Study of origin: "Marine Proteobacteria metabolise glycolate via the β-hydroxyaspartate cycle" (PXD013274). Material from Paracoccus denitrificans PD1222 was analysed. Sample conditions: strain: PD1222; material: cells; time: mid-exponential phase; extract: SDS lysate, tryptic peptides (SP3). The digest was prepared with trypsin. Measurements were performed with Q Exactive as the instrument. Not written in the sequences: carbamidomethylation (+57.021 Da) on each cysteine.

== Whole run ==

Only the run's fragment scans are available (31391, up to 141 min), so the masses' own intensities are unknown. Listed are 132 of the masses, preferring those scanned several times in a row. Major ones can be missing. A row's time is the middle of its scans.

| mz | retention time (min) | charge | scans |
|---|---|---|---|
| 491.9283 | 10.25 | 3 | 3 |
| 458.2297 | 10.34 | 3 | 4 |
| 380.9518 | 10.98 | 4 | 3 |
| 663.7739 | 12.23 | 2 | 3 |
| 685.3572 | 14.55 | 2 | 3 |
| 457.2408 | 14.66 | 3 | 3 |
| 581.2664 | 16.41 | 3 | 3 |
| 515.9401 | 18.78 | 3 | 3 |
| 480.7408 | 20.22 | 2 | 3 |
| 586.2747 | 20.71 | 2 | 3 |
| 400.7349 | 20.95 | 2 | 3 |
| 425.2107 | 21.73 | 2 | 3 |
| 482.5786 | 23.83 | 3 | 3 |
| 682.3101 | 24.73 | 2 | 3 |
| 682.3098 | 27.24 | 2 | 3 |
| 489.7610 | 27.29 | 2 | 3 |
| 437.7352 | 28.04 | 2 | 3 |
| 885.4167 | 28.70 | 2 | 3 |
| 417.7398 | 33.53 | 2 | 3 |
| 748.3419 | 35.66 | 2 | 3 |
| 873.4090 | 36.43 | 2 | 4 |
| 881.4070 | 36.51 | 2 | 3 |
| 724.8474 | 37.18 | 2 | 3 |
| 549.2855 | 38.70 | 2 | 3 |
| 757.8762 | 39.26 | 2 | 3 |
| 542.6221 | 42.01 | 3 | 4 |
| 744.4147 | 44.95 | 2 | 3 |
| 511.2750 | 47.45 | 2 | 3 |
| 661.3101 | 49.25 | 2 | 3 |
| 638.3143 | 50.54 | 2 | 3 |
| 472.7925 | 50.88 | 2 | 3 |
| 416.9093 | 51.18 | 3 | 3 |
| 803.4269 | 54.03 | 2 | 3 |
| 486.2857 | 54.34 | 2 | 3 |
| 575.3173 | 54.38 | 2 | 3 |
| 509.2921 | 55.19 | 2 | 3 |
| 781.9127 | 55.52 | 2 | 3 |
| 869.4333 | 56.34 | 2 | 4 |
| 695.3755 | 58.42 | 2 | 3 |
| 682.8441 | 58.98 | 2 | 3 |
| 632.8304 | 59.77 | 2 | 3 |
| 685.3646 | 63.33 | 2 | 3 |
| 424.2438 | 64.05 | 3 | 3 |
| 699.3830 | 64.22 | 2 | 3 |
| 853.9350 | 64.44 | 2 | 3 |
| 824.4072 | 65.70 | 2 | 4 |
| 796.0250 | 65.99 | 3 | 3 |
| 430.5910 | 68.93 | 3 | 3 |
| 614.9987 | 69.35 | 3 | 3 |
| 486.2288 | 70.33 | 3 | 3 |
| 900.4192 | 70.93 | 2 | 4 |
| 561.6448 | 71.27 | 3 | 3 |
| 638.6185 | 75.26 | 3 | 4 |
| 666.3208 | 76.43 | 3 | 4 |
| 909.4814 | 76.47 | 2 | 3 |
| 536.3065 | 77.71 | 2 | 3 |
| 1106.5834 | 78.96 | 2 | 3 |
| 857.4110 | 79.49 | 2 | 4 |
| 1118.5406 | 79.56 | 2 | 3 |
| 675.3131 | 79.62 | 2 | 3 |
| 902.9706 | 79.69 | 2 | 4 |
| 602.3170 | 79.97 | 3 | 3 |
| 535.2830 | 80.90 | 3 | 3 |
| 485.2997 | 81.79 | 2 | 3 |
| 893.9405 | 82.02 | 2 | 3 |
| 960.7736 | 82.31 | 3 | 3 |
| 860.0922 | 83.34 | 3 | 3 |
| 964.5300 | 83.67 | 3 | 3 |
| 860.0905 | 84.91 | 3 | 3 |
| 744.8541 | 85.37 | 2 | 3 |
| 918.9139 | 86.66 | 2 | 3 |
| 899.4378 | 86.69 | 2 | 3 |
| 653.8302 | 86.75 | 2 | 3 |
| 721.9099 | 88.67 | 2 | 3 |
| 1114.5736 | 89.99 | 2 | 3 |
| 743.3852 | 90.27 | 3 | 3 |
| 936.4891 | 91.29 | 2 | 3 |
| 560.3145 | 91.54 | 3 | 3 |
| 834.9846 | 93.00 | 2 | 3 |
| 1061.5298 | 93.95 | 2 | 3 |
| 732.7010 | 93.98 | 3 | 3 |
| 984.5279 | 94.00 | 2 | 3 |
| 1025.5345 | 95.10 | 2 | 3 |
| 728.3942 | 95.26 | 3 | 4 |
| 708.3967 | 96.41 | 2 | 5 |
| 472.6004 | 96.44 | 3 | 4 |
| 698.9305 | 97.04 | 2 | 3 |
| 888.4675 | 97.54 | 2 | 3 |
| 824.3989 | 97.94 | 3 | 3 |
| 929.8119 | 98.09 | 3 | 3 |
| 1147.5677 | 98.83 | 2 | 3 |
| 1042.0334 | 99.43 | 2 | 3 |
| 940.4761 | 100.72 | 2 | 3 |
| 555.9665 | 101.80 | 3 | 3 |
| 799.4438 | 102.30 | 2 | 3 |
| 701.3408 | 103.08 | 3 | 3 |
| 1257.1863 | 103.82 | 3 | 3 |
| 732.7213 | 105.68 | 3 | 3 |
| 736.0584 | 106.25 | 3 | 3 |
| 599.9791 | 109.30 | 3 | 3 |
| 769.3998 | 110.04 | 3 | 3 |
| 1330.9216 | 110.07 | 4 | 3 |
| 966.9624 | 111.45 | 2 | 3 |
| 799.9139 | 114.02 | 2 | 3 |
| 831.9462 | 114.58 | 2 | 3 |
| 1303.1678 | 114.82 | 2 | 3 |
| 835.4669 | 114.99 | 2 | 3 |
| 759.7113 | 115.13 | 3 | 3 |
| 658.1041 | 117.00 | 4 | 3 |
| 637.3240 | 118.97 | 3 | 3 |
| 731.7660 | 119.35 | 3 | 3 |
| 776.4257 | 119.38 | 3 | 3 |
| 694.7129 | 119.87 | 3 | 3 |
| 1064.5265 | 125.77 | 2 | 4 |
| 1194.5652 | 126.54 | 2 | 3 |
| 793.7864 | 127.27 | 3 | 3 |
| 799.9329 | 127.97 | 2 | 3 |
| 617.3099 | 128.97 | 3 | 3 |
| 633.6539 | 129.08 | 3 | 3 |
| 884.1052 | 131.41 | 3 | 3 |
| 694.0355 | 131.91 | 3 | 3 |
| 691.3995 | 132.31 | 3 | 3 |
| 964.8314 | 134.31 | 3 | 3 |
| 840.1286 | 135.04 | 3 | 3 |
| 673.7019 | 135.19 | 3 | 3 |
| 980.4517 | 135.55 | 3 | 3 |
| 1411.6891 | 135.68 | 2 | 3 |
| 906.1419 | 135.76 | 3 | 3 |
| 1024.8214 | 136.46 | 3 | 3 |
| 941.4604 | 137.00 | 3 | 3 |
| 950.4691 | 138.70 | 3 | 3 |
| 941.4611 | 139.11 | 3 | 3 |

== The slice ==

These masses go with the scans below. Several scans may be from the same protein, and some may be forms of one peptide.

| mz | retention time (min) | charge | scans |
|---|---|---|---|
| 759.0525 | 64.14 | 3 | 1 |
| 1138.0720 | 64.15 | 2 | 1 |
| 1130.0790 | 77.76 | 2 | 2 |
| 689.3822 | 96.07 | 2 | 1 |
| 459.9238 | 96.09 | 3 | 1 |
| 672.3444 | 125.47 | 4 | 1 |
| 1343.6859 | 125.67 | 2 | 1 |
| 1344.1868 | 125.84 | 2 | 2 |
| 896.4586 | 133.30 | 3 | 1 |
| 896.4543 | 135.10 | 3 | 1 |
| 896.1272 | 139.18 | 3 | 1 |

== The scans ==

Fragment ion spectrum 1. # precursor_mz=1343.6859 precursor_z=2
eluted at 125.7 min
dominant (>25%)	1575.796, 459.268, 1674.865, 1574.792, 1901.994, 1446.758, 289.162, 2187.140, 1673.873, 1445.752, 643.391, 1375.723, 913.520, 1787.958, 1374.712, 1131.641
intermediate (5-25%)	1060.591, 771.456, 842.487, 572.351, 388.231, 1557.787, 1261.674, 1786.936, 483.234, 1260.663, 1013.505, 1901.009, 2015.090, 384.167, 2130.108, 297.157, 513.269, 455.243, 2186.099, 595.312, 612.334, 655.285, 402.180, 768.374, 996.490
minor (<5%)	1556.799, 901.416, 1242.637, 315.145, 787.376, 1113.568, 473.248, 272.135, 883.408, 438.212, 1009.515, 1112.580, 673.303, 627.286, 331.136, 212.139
Proposed sequence: AGWSVGDLNLVEANEAFAAQAIAVNR
Match probability: 0.99
Competing matches: none found
From: Acetyl-CoA acetyltransferase (Pden_2026, A1B3M4)
Peak assignments:
| m/z | ion |
|---|---|
| 272.14 | y2-NH3 |
| 289.16 | y2 |
| 315.15 | b3 |
| 384.17 | b4-H2O |
| 388.23 | y3 |
| 402.18 | b4 |
| 459.27 | y4 |
| 483.23 | b5-H2O |
| 572.35 | y5 |
| 643.39 | y6 |
| 655.29 | b7-H2O |
| 673.30 | b7 |
| 768.37 | b8-H2O |
| 771.46 | y7 |
| 842.49 | y8 |
| 883.41 | b9-NH3 |
| 913.52 | y9 |
| 996.49 | b10-NH3 |
| 1013.51 | b10 |
| 1060.59 | y10 |
| 1112.58 | b11 |
| 1131.64 | y11 |
| 1242.64 | y12-H2O |
| 1260.66 | y12 |
| 1261.67 | y12 isotope |
| 1374.71 | y13 |
| 1375.72 | y13 isotope |
| 1445.75 | y14 |
| 1446.76 | y14 isotope |
| 1556.80 | y15-H2O |
| 1557.79 | y15-NH3 |
| 1574.79 | y15 |
| 1575.80 | y15 isotope |
| 1673.87 | y16 |
| 1674.87 | y16 isotope |
| 1786.94 | y17 |
| 1901.01 | y18 |
| 2186.10 | y21 |

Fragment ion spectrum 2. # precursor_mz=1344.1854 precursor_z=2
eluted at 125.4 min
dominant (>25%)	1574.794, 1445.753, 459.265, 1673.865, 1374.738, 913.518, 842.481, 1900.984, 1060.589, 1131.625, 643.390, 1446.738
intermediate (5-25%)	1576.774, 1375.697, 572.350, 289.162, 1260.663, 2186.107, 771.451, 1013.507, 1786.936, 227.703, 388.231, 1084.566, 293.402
Proposed sequence: AGWSVGDLNLVEANEAFAAQAIAVNR selected as M+1
Match probability: 0.90
Competing matches: none found
From: Acetyl-CoA acetyltransferase (Pden_2026, A1B3M4)
Peak assignments:
| m/z | ion |
|---|---|
| 289.16 | y2 |
| 388.23 | y3 |
| 459.27 | y4 |
| 572.35 | y5 |
| 643.39 | y6 |
| 771.45 | y7 |
| 842.48 | y8 |
| 913.52 | y9 |
| 1013.51 | b10 |
| 1060.59 | y10 |
| 1084.57 | y21-H2O^2+ |
| 1131.63 | y11 |
| 1260.66 | y12 |
| 1445.75 | y14 |
| 1574.79 | y15 |
| 1673.87 | y16 |
| 1786.94 | y17 |
| 1900.98 | y18 |
| 2186.11 | y21 |

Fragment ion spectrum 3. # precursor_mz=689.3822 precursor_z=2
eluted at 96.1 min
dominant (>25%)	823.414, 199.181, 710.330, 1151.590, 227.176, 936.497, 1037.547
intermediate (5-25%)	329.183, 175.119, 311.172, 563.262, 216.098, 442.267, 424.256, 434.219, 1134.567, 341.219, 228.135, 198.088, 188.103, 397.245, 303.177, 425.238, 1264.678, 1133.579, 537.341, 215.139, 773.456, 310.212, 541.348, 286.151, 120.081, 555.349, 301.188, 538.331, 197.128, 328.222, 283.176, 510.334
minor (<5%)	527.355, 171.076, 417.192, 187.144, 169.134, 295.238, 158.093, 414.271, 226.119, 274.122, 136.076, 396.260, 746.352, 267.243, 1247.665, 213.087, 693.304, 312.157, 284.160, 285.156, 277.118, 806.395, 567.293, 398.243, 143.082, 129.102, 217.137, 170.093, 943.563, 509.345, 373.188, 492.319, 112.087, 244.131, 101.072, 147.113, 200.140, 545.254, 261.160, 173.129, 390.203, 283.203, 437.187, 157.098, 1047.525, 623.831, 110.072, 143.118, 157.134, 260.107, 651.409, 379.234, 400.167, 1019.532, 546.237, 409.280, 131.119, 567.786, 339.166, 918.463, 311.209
Proposed sequence: ILNTLLFEMQR
Match probability: 0.99
Competing matches: none found
From: Acetyl-CoA acetyltransferase (Pden_2026, A1B3M4)
Peak assignments:
| m/z | ion |
|---|---|
| 101.07 | immonium Q |
| 112.09 | immonium R-NH3 |
| 120.08 | immonium F |
| 158.09 | y1-NH3 |
| 175.12 | y1 |
| 187.14 | int. TL-CO |
| 188.10 | int. NT-CO |
| 197.13 | int. TL-H2O |
| 198.09 | int. NT-H2O |
| 199.18 | a2 |
| 200.14 | int. LN-CO |
| 215.14 | int. TL |
| 216.10 | int. NT |
| 227.18 | b2 |
| 228.14 | int. LN |
| 260.11 | int. MQ |
| 261.16 | int. LF |
| 277.12 | int. FE |
| 286.15 | y2-NH3 |
| 303.18 | y2 |
| 310.21 | int. TLL-H2O |
| 311.17 | int. LNT-H2O |
| 328.22 | int. TLL |
| 329.18 | int. LNT |
| 341.22 | b3 |
| 390.20 | int. LFE |
| 414.27 | a4 |
| 417.19 | y3-NH3 |
| 424.26 | b4-H2O |
| 425.24 | b4-NH3 |
| 434.22 | y3 |
| 442.27 | b4 |
| 527.36 | a5 |
| 537.34 | b5-H2O |
| 545.25 | y4-H2O |
| 546.24 | y4-NH3 |
| 555.35 | b5 |
| 563.26 | y4 |
| 567.29 | y9-H2O^2+ |
| 567.79 | y9-NH3^2+ |
| 623.83 | y10-H2O^2+ |
| 651.41 | b6-NH3 |
| 693.30 | y5-NH3 |
| 710.33 | y5 |
| 806.40 | y6-NH3 |
| 823.41 | y6 |
| 936.50 | y7 |
| 1019.53 | y8-H2O |
| 1037.55 | y8 |
| 1133.58 | y9-H2O |
| 1134.57 | y9-NH3 |
| 1151.59 | y9 |
| 1264.68 | y10 |

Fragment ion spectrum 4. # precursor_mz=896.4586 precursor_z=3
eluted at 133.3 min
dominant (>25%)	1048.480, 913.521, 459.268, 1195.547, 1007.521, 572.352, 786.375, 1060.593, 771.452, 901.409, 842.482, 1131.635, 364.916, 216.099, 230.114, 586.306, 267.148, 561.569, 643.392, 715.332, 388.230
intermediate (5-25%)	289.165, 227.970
Proposed sequence: AGWSVGDLDLVEANEAFAAQAIAVNR
Match probability: 0.60
Competing matches: AGWSVGDLNLVEANEAFAAQAIAVNR selected as M+1 0.30
From: Acetyl-CoA acetyltransferase (Pden_2026, A1B3M4) (or a close relative), if the peptide is right
Peak assignments for the first candidate:
| m/z | ion |
|---|---|
| 289.17 | y2 |
| 388.23 | y3 |
| 459.27 | y4 |
| 572.35 | y5 |
| 643.39 | y6 |
| 771.45 | y7 |
| 786.38 | b8 |
| 842.48 | y8 |
| 901.41 | b9 |
| 913.52 | y9 |
| 1060.59 | y10 |
| 1131.64 | y11 |

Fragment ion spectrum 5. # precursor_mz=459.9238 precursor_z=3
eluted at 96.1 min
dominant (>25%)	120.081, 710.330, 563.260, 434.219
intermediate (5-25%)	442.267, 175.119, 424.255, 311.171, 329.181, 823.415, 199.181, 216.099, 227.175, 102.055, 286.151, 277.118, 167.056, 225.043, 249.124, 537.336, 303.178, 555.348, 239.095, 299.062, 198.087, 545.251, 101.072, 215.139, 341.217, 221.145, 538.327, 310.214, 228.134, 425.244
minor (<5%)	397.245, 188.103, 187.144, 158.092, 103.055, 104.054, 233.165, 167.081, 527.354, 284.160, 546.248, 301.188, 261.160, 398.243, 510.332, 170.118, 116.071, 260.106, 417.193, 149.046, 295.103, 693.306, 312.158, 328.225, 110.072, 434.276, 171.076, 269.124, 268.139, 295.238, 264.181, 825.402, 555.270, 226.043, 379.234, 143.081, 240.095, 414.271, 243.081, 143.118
Same neutral mass as scan 3, at another charge and at about the same time. Shared peaks include that scan's b4, b5, y1, y2, y3, y4, y5 and y6.
Proposed sequence: ILNTLLFEMQR
Match probability: 0.99
Competing matches: none found
From: Acetyl-CoA acetyltransferase (Pden_2026, A1B3M4)
Peak assignments:
| m/z | ion |
|---|---|
| 101.07 | immonium Q |
| 102.06 | immonium E |
| 104.05 | immonium M |
| 120.08 | immonium F |
| 158.09 | y1-NH3 |
| 175.12 | y1 |
| 187.14 | int. TL-CO |
| 188.10 | int. NT-CO |
| 198.09 | int. NT-H2O |
| 199.18 | a2 |
| 215.14 | int. TL |
| 216.10 | int. NT |
| 227.18 | b2 |
| 228.13 | int. LN |
| 233.17 | int. LF-CO |
| 249.12 | int. FE-CO |
| 260.11 | int. MQ |
| 261.16 | int. LF |
| 277.12 | int. FE |
| 286.15 | y2-NH3 |
| 303.18 | y2 |
| 310.21 | int. TLL-H2O |
| 311.17 | int. LNT-H2O |
| 328.23 | int. TLL |
| 329.18 | int. LNT |
| 341.22 | b3 |
| 414.27 | a4 |
| 417.19 | y3-NH3 |
| 424.26 | b4-H2O |
| 425.24 | b4-NH3 |
| 434.22 | y3 |
| 442.27 | b4 |
| 527.35 | a5 |
| 537.34 | b5-H2O |
| 538.33 | b5-NH3 |
| 545.25 | y4-H2O |
| 555.35 | b5 |
| 563.26 | y4 |
| 693.31 | y5-NH3 |
| 710.33 | y5 |
| 823.42 | y6 |

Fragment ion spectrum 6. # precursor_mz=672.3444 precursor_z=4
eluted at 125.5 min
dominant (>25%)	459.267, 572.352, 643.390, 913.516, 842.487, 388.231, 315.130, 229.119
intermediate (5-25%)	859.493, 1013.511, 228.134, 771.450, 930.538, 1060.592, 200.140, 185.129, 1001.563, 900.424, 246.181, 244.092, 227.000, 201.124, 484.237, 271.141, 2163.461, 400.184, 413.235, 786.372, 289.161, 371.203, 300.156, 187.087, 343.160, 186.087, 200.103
The same neutral mass as scan 1, in a different charge state and at about the same time. Recurring here: that scan's y3, y4, y5, y6, y7, y8, y9 and y10.
Proposed sequence: AGWSVGDLNLVEANEAFAAQAIAVNR
Match probability: 0.90
Competing matches: none found
From: Acetyl-CoA acetyltransferase (Pden_2026, A1B3M4)
Peak assignments:
| m/z | ion |
|---|---|
| 185.13 | int. AI |
| 186.09 | int. AN |
| 200.10 | int. AQ |
| 200.14 | int. LN-CO |
| 201.12 | int. DL-CO |
| 228.13 | int. LN |
| 229.12 | int. DL |
| 244.09 | int. NE |
| 271.14 | int. AAQ |
| 289.16 | y2 |
| 300.16 | int. VEA |
| 315.13 | int. EAN |
| 343.16 | int. DLN |
| 371.20 | y3-NH3 |
| 388.23 | y3 |
| 400.18 | int. GDLN |
| 413.24 | y8-NH3^2+ |
| 459.27 | y4 |
| 572.35 | y5 |
| 643.39 | y6 |
| 771.45 | y7 |
| 786.37 | b8 |
| 842.49 | y8 |
| 900.42 | b9 |
| 913.52 | y9 |
| 1013.51 | b10 |
| 1060.59 | y10 |

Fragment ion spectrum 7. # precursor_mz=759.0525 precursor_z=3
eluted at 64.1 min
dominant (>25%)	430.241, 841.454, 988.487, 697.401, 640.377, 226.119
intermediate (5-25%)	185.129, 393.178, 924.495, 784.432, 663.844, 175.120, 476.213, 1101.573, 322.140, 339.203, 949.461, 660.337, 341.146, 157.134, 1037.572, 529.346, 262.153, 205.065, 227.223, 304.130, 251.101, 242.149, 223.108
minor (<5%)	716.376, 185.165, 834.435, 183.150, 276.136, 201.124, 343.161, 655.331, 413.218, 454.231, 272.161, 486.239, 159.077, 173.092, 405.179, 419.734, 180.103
Proposed sequence: IASYATAGVDPQIM(ox)GSGPIPASR
Match probability: 0.99
Competing matches: none found
From: Acetyl-CoA acetyltransferase (Pden_2026, A1B3M4)
Peak assignments:
| m/z | ion |
|---|---|
| 157.13 | a2 |
| 159.08 | int. AS |
| 173.09 | int. AT |
| 175.12 | y1 |
| 185.13 | b2 |
| 205.07 | int. M(ox)G |
| 223.11 | int. SY-CO |
| 226.12 | int. PQ |
| 242.15 | int. QI |
| 251.10 | int. SY |
| 262.15 | y2 |
| 272.16 | b3 |
| 304.13 | int. ASY-H2O |
| 322.14 | int. ASY |
| 339.20 | int. PQI |
| 341.15 | int. DPQ |
| 343.16 | int. AGVD |
| 393.18 | int. ASYA |
| 405.18 | int. IM(ox)GS |
| 413.22 | y4-NH3 |
| 430.24 | y4 |
| 454.23 | int. DPQI |
| 486.24 | y10-NH3^2+ |
| 640.38 | y6 |
| 655.33 | y13-NH3^2+ |
| 660.34 | b7-H2O |
| 663.84 | y13^2+ |
| 697.40 | y7 |
| 784.43 | y8 |
| 834.44 | b9 |
| 841.45 | y9 |
| 924.50 | y10-CH4SO |
| 949.46 | b10 |
| 988.49 | y10 |
| 1037.57 | y11-CH4SO |
| 1101.57 | y11 |

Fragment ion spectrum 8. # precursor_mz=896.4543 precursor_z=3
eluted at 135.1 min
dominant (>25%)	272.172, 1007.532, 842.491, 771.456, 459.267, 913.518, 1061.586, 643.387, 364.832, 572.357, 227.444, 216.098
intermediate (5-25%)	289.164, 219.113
Proposed sequence: AGWSVGDLDLVEANEAFAAQAIAVNR
Match probability: 0.90
Competing matches: none found
From: Acetyl-CoA acetyltransferase (Pden_2026, A1B3M4) (or a close relative)
Peak assignments:
| m/z | ion |
|---|---|
| 219.11 | int. AF |
| 289.16 | y2 |
| 459.27 | y4 |
| 572.36 | y5 |
| 643.39 | y6 |
| 771.46 | y7 |
| 842.49 | y8 |
| 913.52 | y9 |

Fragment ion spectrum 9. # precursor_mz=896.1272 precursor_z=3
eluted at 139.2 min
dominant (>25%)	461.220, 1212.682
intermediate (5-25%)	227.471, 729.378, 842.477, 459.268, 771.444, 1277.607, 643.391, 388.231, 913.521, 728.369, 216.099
The same neutral mass as scan 1, in a different charge state, but 14 min later. Recurring here: scan 1's y3, y4, y6, y7, y8 and y9.
Proposed sequence: AGWSVGDLNLVEANEAFAAQAIAVNR
Match probability: 0.60
Competing matches: something unlisted 0.40
From: Acetyl-CoA acetyltransferase (Pden_2026, A1B3M4), if the peptide is right
Peak assignments:
| m/z | ion |
|---|---|
| 388.23 | y3 |
| 459.27 | y4 |
| 643.39 | y6 |
| 771.44 | y7 |
| 842.48 | y8 |
| 913.52 | y9 |

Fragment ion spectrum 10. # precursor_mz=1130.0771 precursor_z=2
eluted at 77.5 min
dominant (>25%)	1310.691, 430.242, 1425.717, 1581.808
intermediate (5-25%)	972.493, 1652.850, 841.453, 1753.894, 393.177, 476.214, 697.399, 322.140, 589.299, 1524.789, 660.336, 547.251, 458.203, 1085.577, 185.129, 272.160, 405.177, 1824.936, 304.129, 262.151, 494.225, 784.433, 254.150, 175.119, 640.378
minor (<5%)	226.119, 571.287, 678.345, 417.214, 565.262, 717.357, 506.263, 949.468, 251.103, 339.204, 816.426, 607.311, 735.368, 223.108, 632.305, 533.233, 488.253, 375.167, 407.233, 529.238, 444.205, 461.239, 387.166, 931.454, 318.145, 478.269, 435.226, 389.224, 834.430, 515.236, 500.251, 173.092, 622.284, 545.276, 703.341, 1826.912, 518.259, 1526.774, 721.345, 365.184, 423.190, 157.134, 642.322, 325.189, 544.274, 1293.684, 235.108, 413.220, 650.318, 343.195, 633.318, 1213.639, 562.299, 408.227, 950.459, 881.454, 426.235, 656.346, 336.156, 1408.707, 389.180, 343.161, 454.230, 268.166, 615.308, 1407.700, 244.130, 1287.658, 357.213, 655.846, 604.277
Relative to scan 7, the neutral mass is about 16.00 Da lighter. Shared peaks include scan 7's b10, y1, y2, y4, y6, y7, y8 and y9. Shifted by that mass, divided by the ion's charge: scan 7's y10 to 972.49, y11 to 1085.58, y13^2+ to 655.85.
Proposed sequence: IASYATAGVDPQIMGSGPIPASR
Match probability: 0.99
Competing matches: none found
From: Acetyl-CoA acetyltransferase (Pden_2026, A1B3M4)
Peak assignments:
| m/z | ion |
|---|---|
| 157.13 | a2 |
| 173.09 | int. AT |
| 175.12 | y1 |
| 185.13 | b2 |
| 223.11 | int. SY-CO |
| 226.12 | int. PQ |
| 235.11 | int. YA |
| 244.13 | int. ATA |
| 251.10 | int. SY |
| 254.15 | b3-H2O |
| 262.15 | y2 |
| 268.17 | int. GPI |
| 272.16 | b3 |
| 304.13 | int. ASY-H2O |
| 318.15 | int. YAT-H2O |
| 322.14 | int. ASY |
| 336.16 | int. YAT |
| 339.20 | int. PQI |
| 343.16 | int. AGVD |
| 393.18 | int. ASYA |
| 407.23 | a4 |
| 417.21 | b4-H2O |
| 423.19 | int. SYAT |
| 430.24 | y4 |
| 435.23 | b4 |
| 454.23 | int. DPQI |
| 478.27 | a5 |
| 488.25 | b5-H2O |
| 506.26 | b5 |
| 589.30 | b6-H2O |
| 607.31 | b6 |
| 640.38 | y6 |
| 655.85 | y13^2+ |
| 656.35 | y13^2+ isotope |
| 660.34 | b7-H2O |
| 678.35 | b7 |
| 697.40 | y7 |
| 717.36 | b8-H2O |
| 735.37 | b8 |
| 784.43 | y8 |
| 816.43 | b9-H2O |
| 834.43 | b9 |
| 841.45 | y9 |
| 931.45 | b10-H2O |
| 949.47 | b10 |
| 972.49 | y10 |
| 1085.58 | y11 |
| 1213.64 | y12 |
| 1287.66 | b13 |
| 1310.69 | y13 |
| 1407.70 | y14-H2O |
| 1408.71 | y14-H2O isotope |
| 1425.72 | y14 |
| 1524.79 | y15 |
| 1581.81 | y16 |
| 1652.85 | y17 |
| 1753.89 | y18 |
| 1824.94 | y19 |

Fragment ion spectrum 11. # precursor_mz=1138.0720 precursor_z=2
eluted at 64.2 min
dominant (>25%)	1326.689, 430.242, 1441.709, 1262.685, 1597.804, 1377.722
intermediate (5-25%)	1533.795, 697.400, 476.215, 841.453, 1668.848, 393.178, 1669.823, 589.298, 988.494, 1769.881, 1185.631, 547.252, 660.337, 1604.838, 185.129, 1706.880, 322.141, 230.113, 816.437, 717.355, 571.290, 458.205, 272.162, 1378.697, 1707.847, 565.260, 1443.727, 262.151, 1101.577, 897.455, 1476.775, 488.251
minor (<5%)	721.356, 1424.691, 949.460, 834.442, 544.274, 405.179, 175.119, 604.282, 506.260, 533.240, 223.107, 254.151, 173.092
The same neutral mass as scan 7, in a different charge state and at about the same time. Shared peaks include scan 7's b10, y1, y2, y4, y7, y9, y10 and y11.
Proposed sequence: IASYATAGVDPQIM(ox)GSGPIPASR
Match probability: 0.99
Competing matches: none found
From: Acetyl-CoA acetyltransferase (Pden_2026, A1B3M4)
Peak assignments:
| m/z | ion |
|---|---|
| 173.09 | int. AT |
| 175.12 | y1 |
| 185.13 | b2 |
| 230.11 | int. TAG |
| 254.15 | b3-H2O |
| 262.15 | y2 |
| 272.16 | b3 |
| 322.14 | int. ASY |
| 393.18 | int. ASYA |
| 405.18 | int. IM(ox)GS |
| 430.24 | y4 |
| 488.25 | b5-H2O |
| 506.26 | b5 |
| 589.30 | b6-H2O |
| 660.34 | b7-H2O |
| 697.40 | y7 |
| 717.36 | b8-H2O |
| 721.36 | y14^2+ |
| 816.44 | b9-H2O |
| 834.44 | b9 |
| 841.45 | y9 |
| 949.46 | b10 |
| 988.49 | y10 |
| 1101.58 | y11 |
| 1262.69 | y13-CH4SO |
| 1326.69 | y13 |
| 1377.72 | y14-CH4SO |
| 1424.69 | y14-NH3 |
| 1441.71 | y14 |
| 1476.78 | y15-CH4SO |
| 1533.80 | y16-CH4SO |
| 1597.80 | y16 |
| 1604.84 | y17-CH4SO |
| 1668.85 | y17 |
| 1769.88 | y18 |

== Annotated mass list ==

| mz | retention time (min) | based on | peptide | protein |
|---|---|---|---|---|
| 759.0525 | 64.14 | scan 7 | IASYATAGVDPQIM(ox)GSGPIPASR | Acetyl-CoA acetyltransferase (A1B3M4) |
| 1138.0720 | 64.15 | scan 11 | IASYATAGVDPQIM(ox)GSGPIPASR | Acetyl-CoA acetyltransferase (A1B3M4) |
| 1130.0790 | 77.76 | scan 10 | IASYATAGVDPQIMGSGPIPASR | Acetyl-CoA acetyltransferase (A1B3M4) |
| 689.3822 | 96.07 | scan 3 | ILNTLLFEMQR | Acetyl-CoA acetyltransferase (A1B3M4) |
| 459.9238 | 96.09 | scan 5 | ILNTLLFEMQR | Acetyl-CoA acetyltransferase (A1B3M4) |
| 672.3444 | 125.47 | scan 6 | AGWSVGDLNLVEANEAFAAQAIAVNR | Acetyl-CoA acetyltransferase (A1B3M4) |
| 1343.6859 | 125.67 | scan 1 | AGWSVGDLNLVEANEAFAAQAIAVNR | Acetyl-CoA acetyltransferase (A1B3M4) |
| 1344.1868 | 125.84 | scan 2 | AGWSVGDLNLVEANEAFAAQAIAVNR selected as M+1 | Acetyl-CoA acetyltransferase (A1B3M4) |
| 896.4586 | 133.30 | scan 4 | AGWSVGDLDLVEANEAFAAQAIAVNR (uncertain) | Acetyl-CoA acetyltransferase (A1B3M4) (or a close relative), if the peptide is right |
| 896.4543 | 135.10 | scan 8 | AGWSVGDLDLVEANEAFAAQAIAVNR | Acetyl-CoA acetyltransferase (A1B3M4) (or a close relative) |
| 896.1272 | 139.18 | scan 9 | AGWSVGDLNLVEANEAFAAQAIAVNR (uncertain) | Acetyl-CoA acetyltransferase (A1B3M4), if the peptide is right |

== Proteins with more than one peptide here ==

- Scans 1, 2, 3, 5, 6, 7, 8, 10 and 11: 4 peptides of Acetyl-CoA acetyltransferase (Pden_2026, A1B3M4). These scans cover residues 274-296, 302-327 and 356-366 of its 391 residues. 1 of the peptides could also come from a close relative. Scans 4 and 9 may belong here too.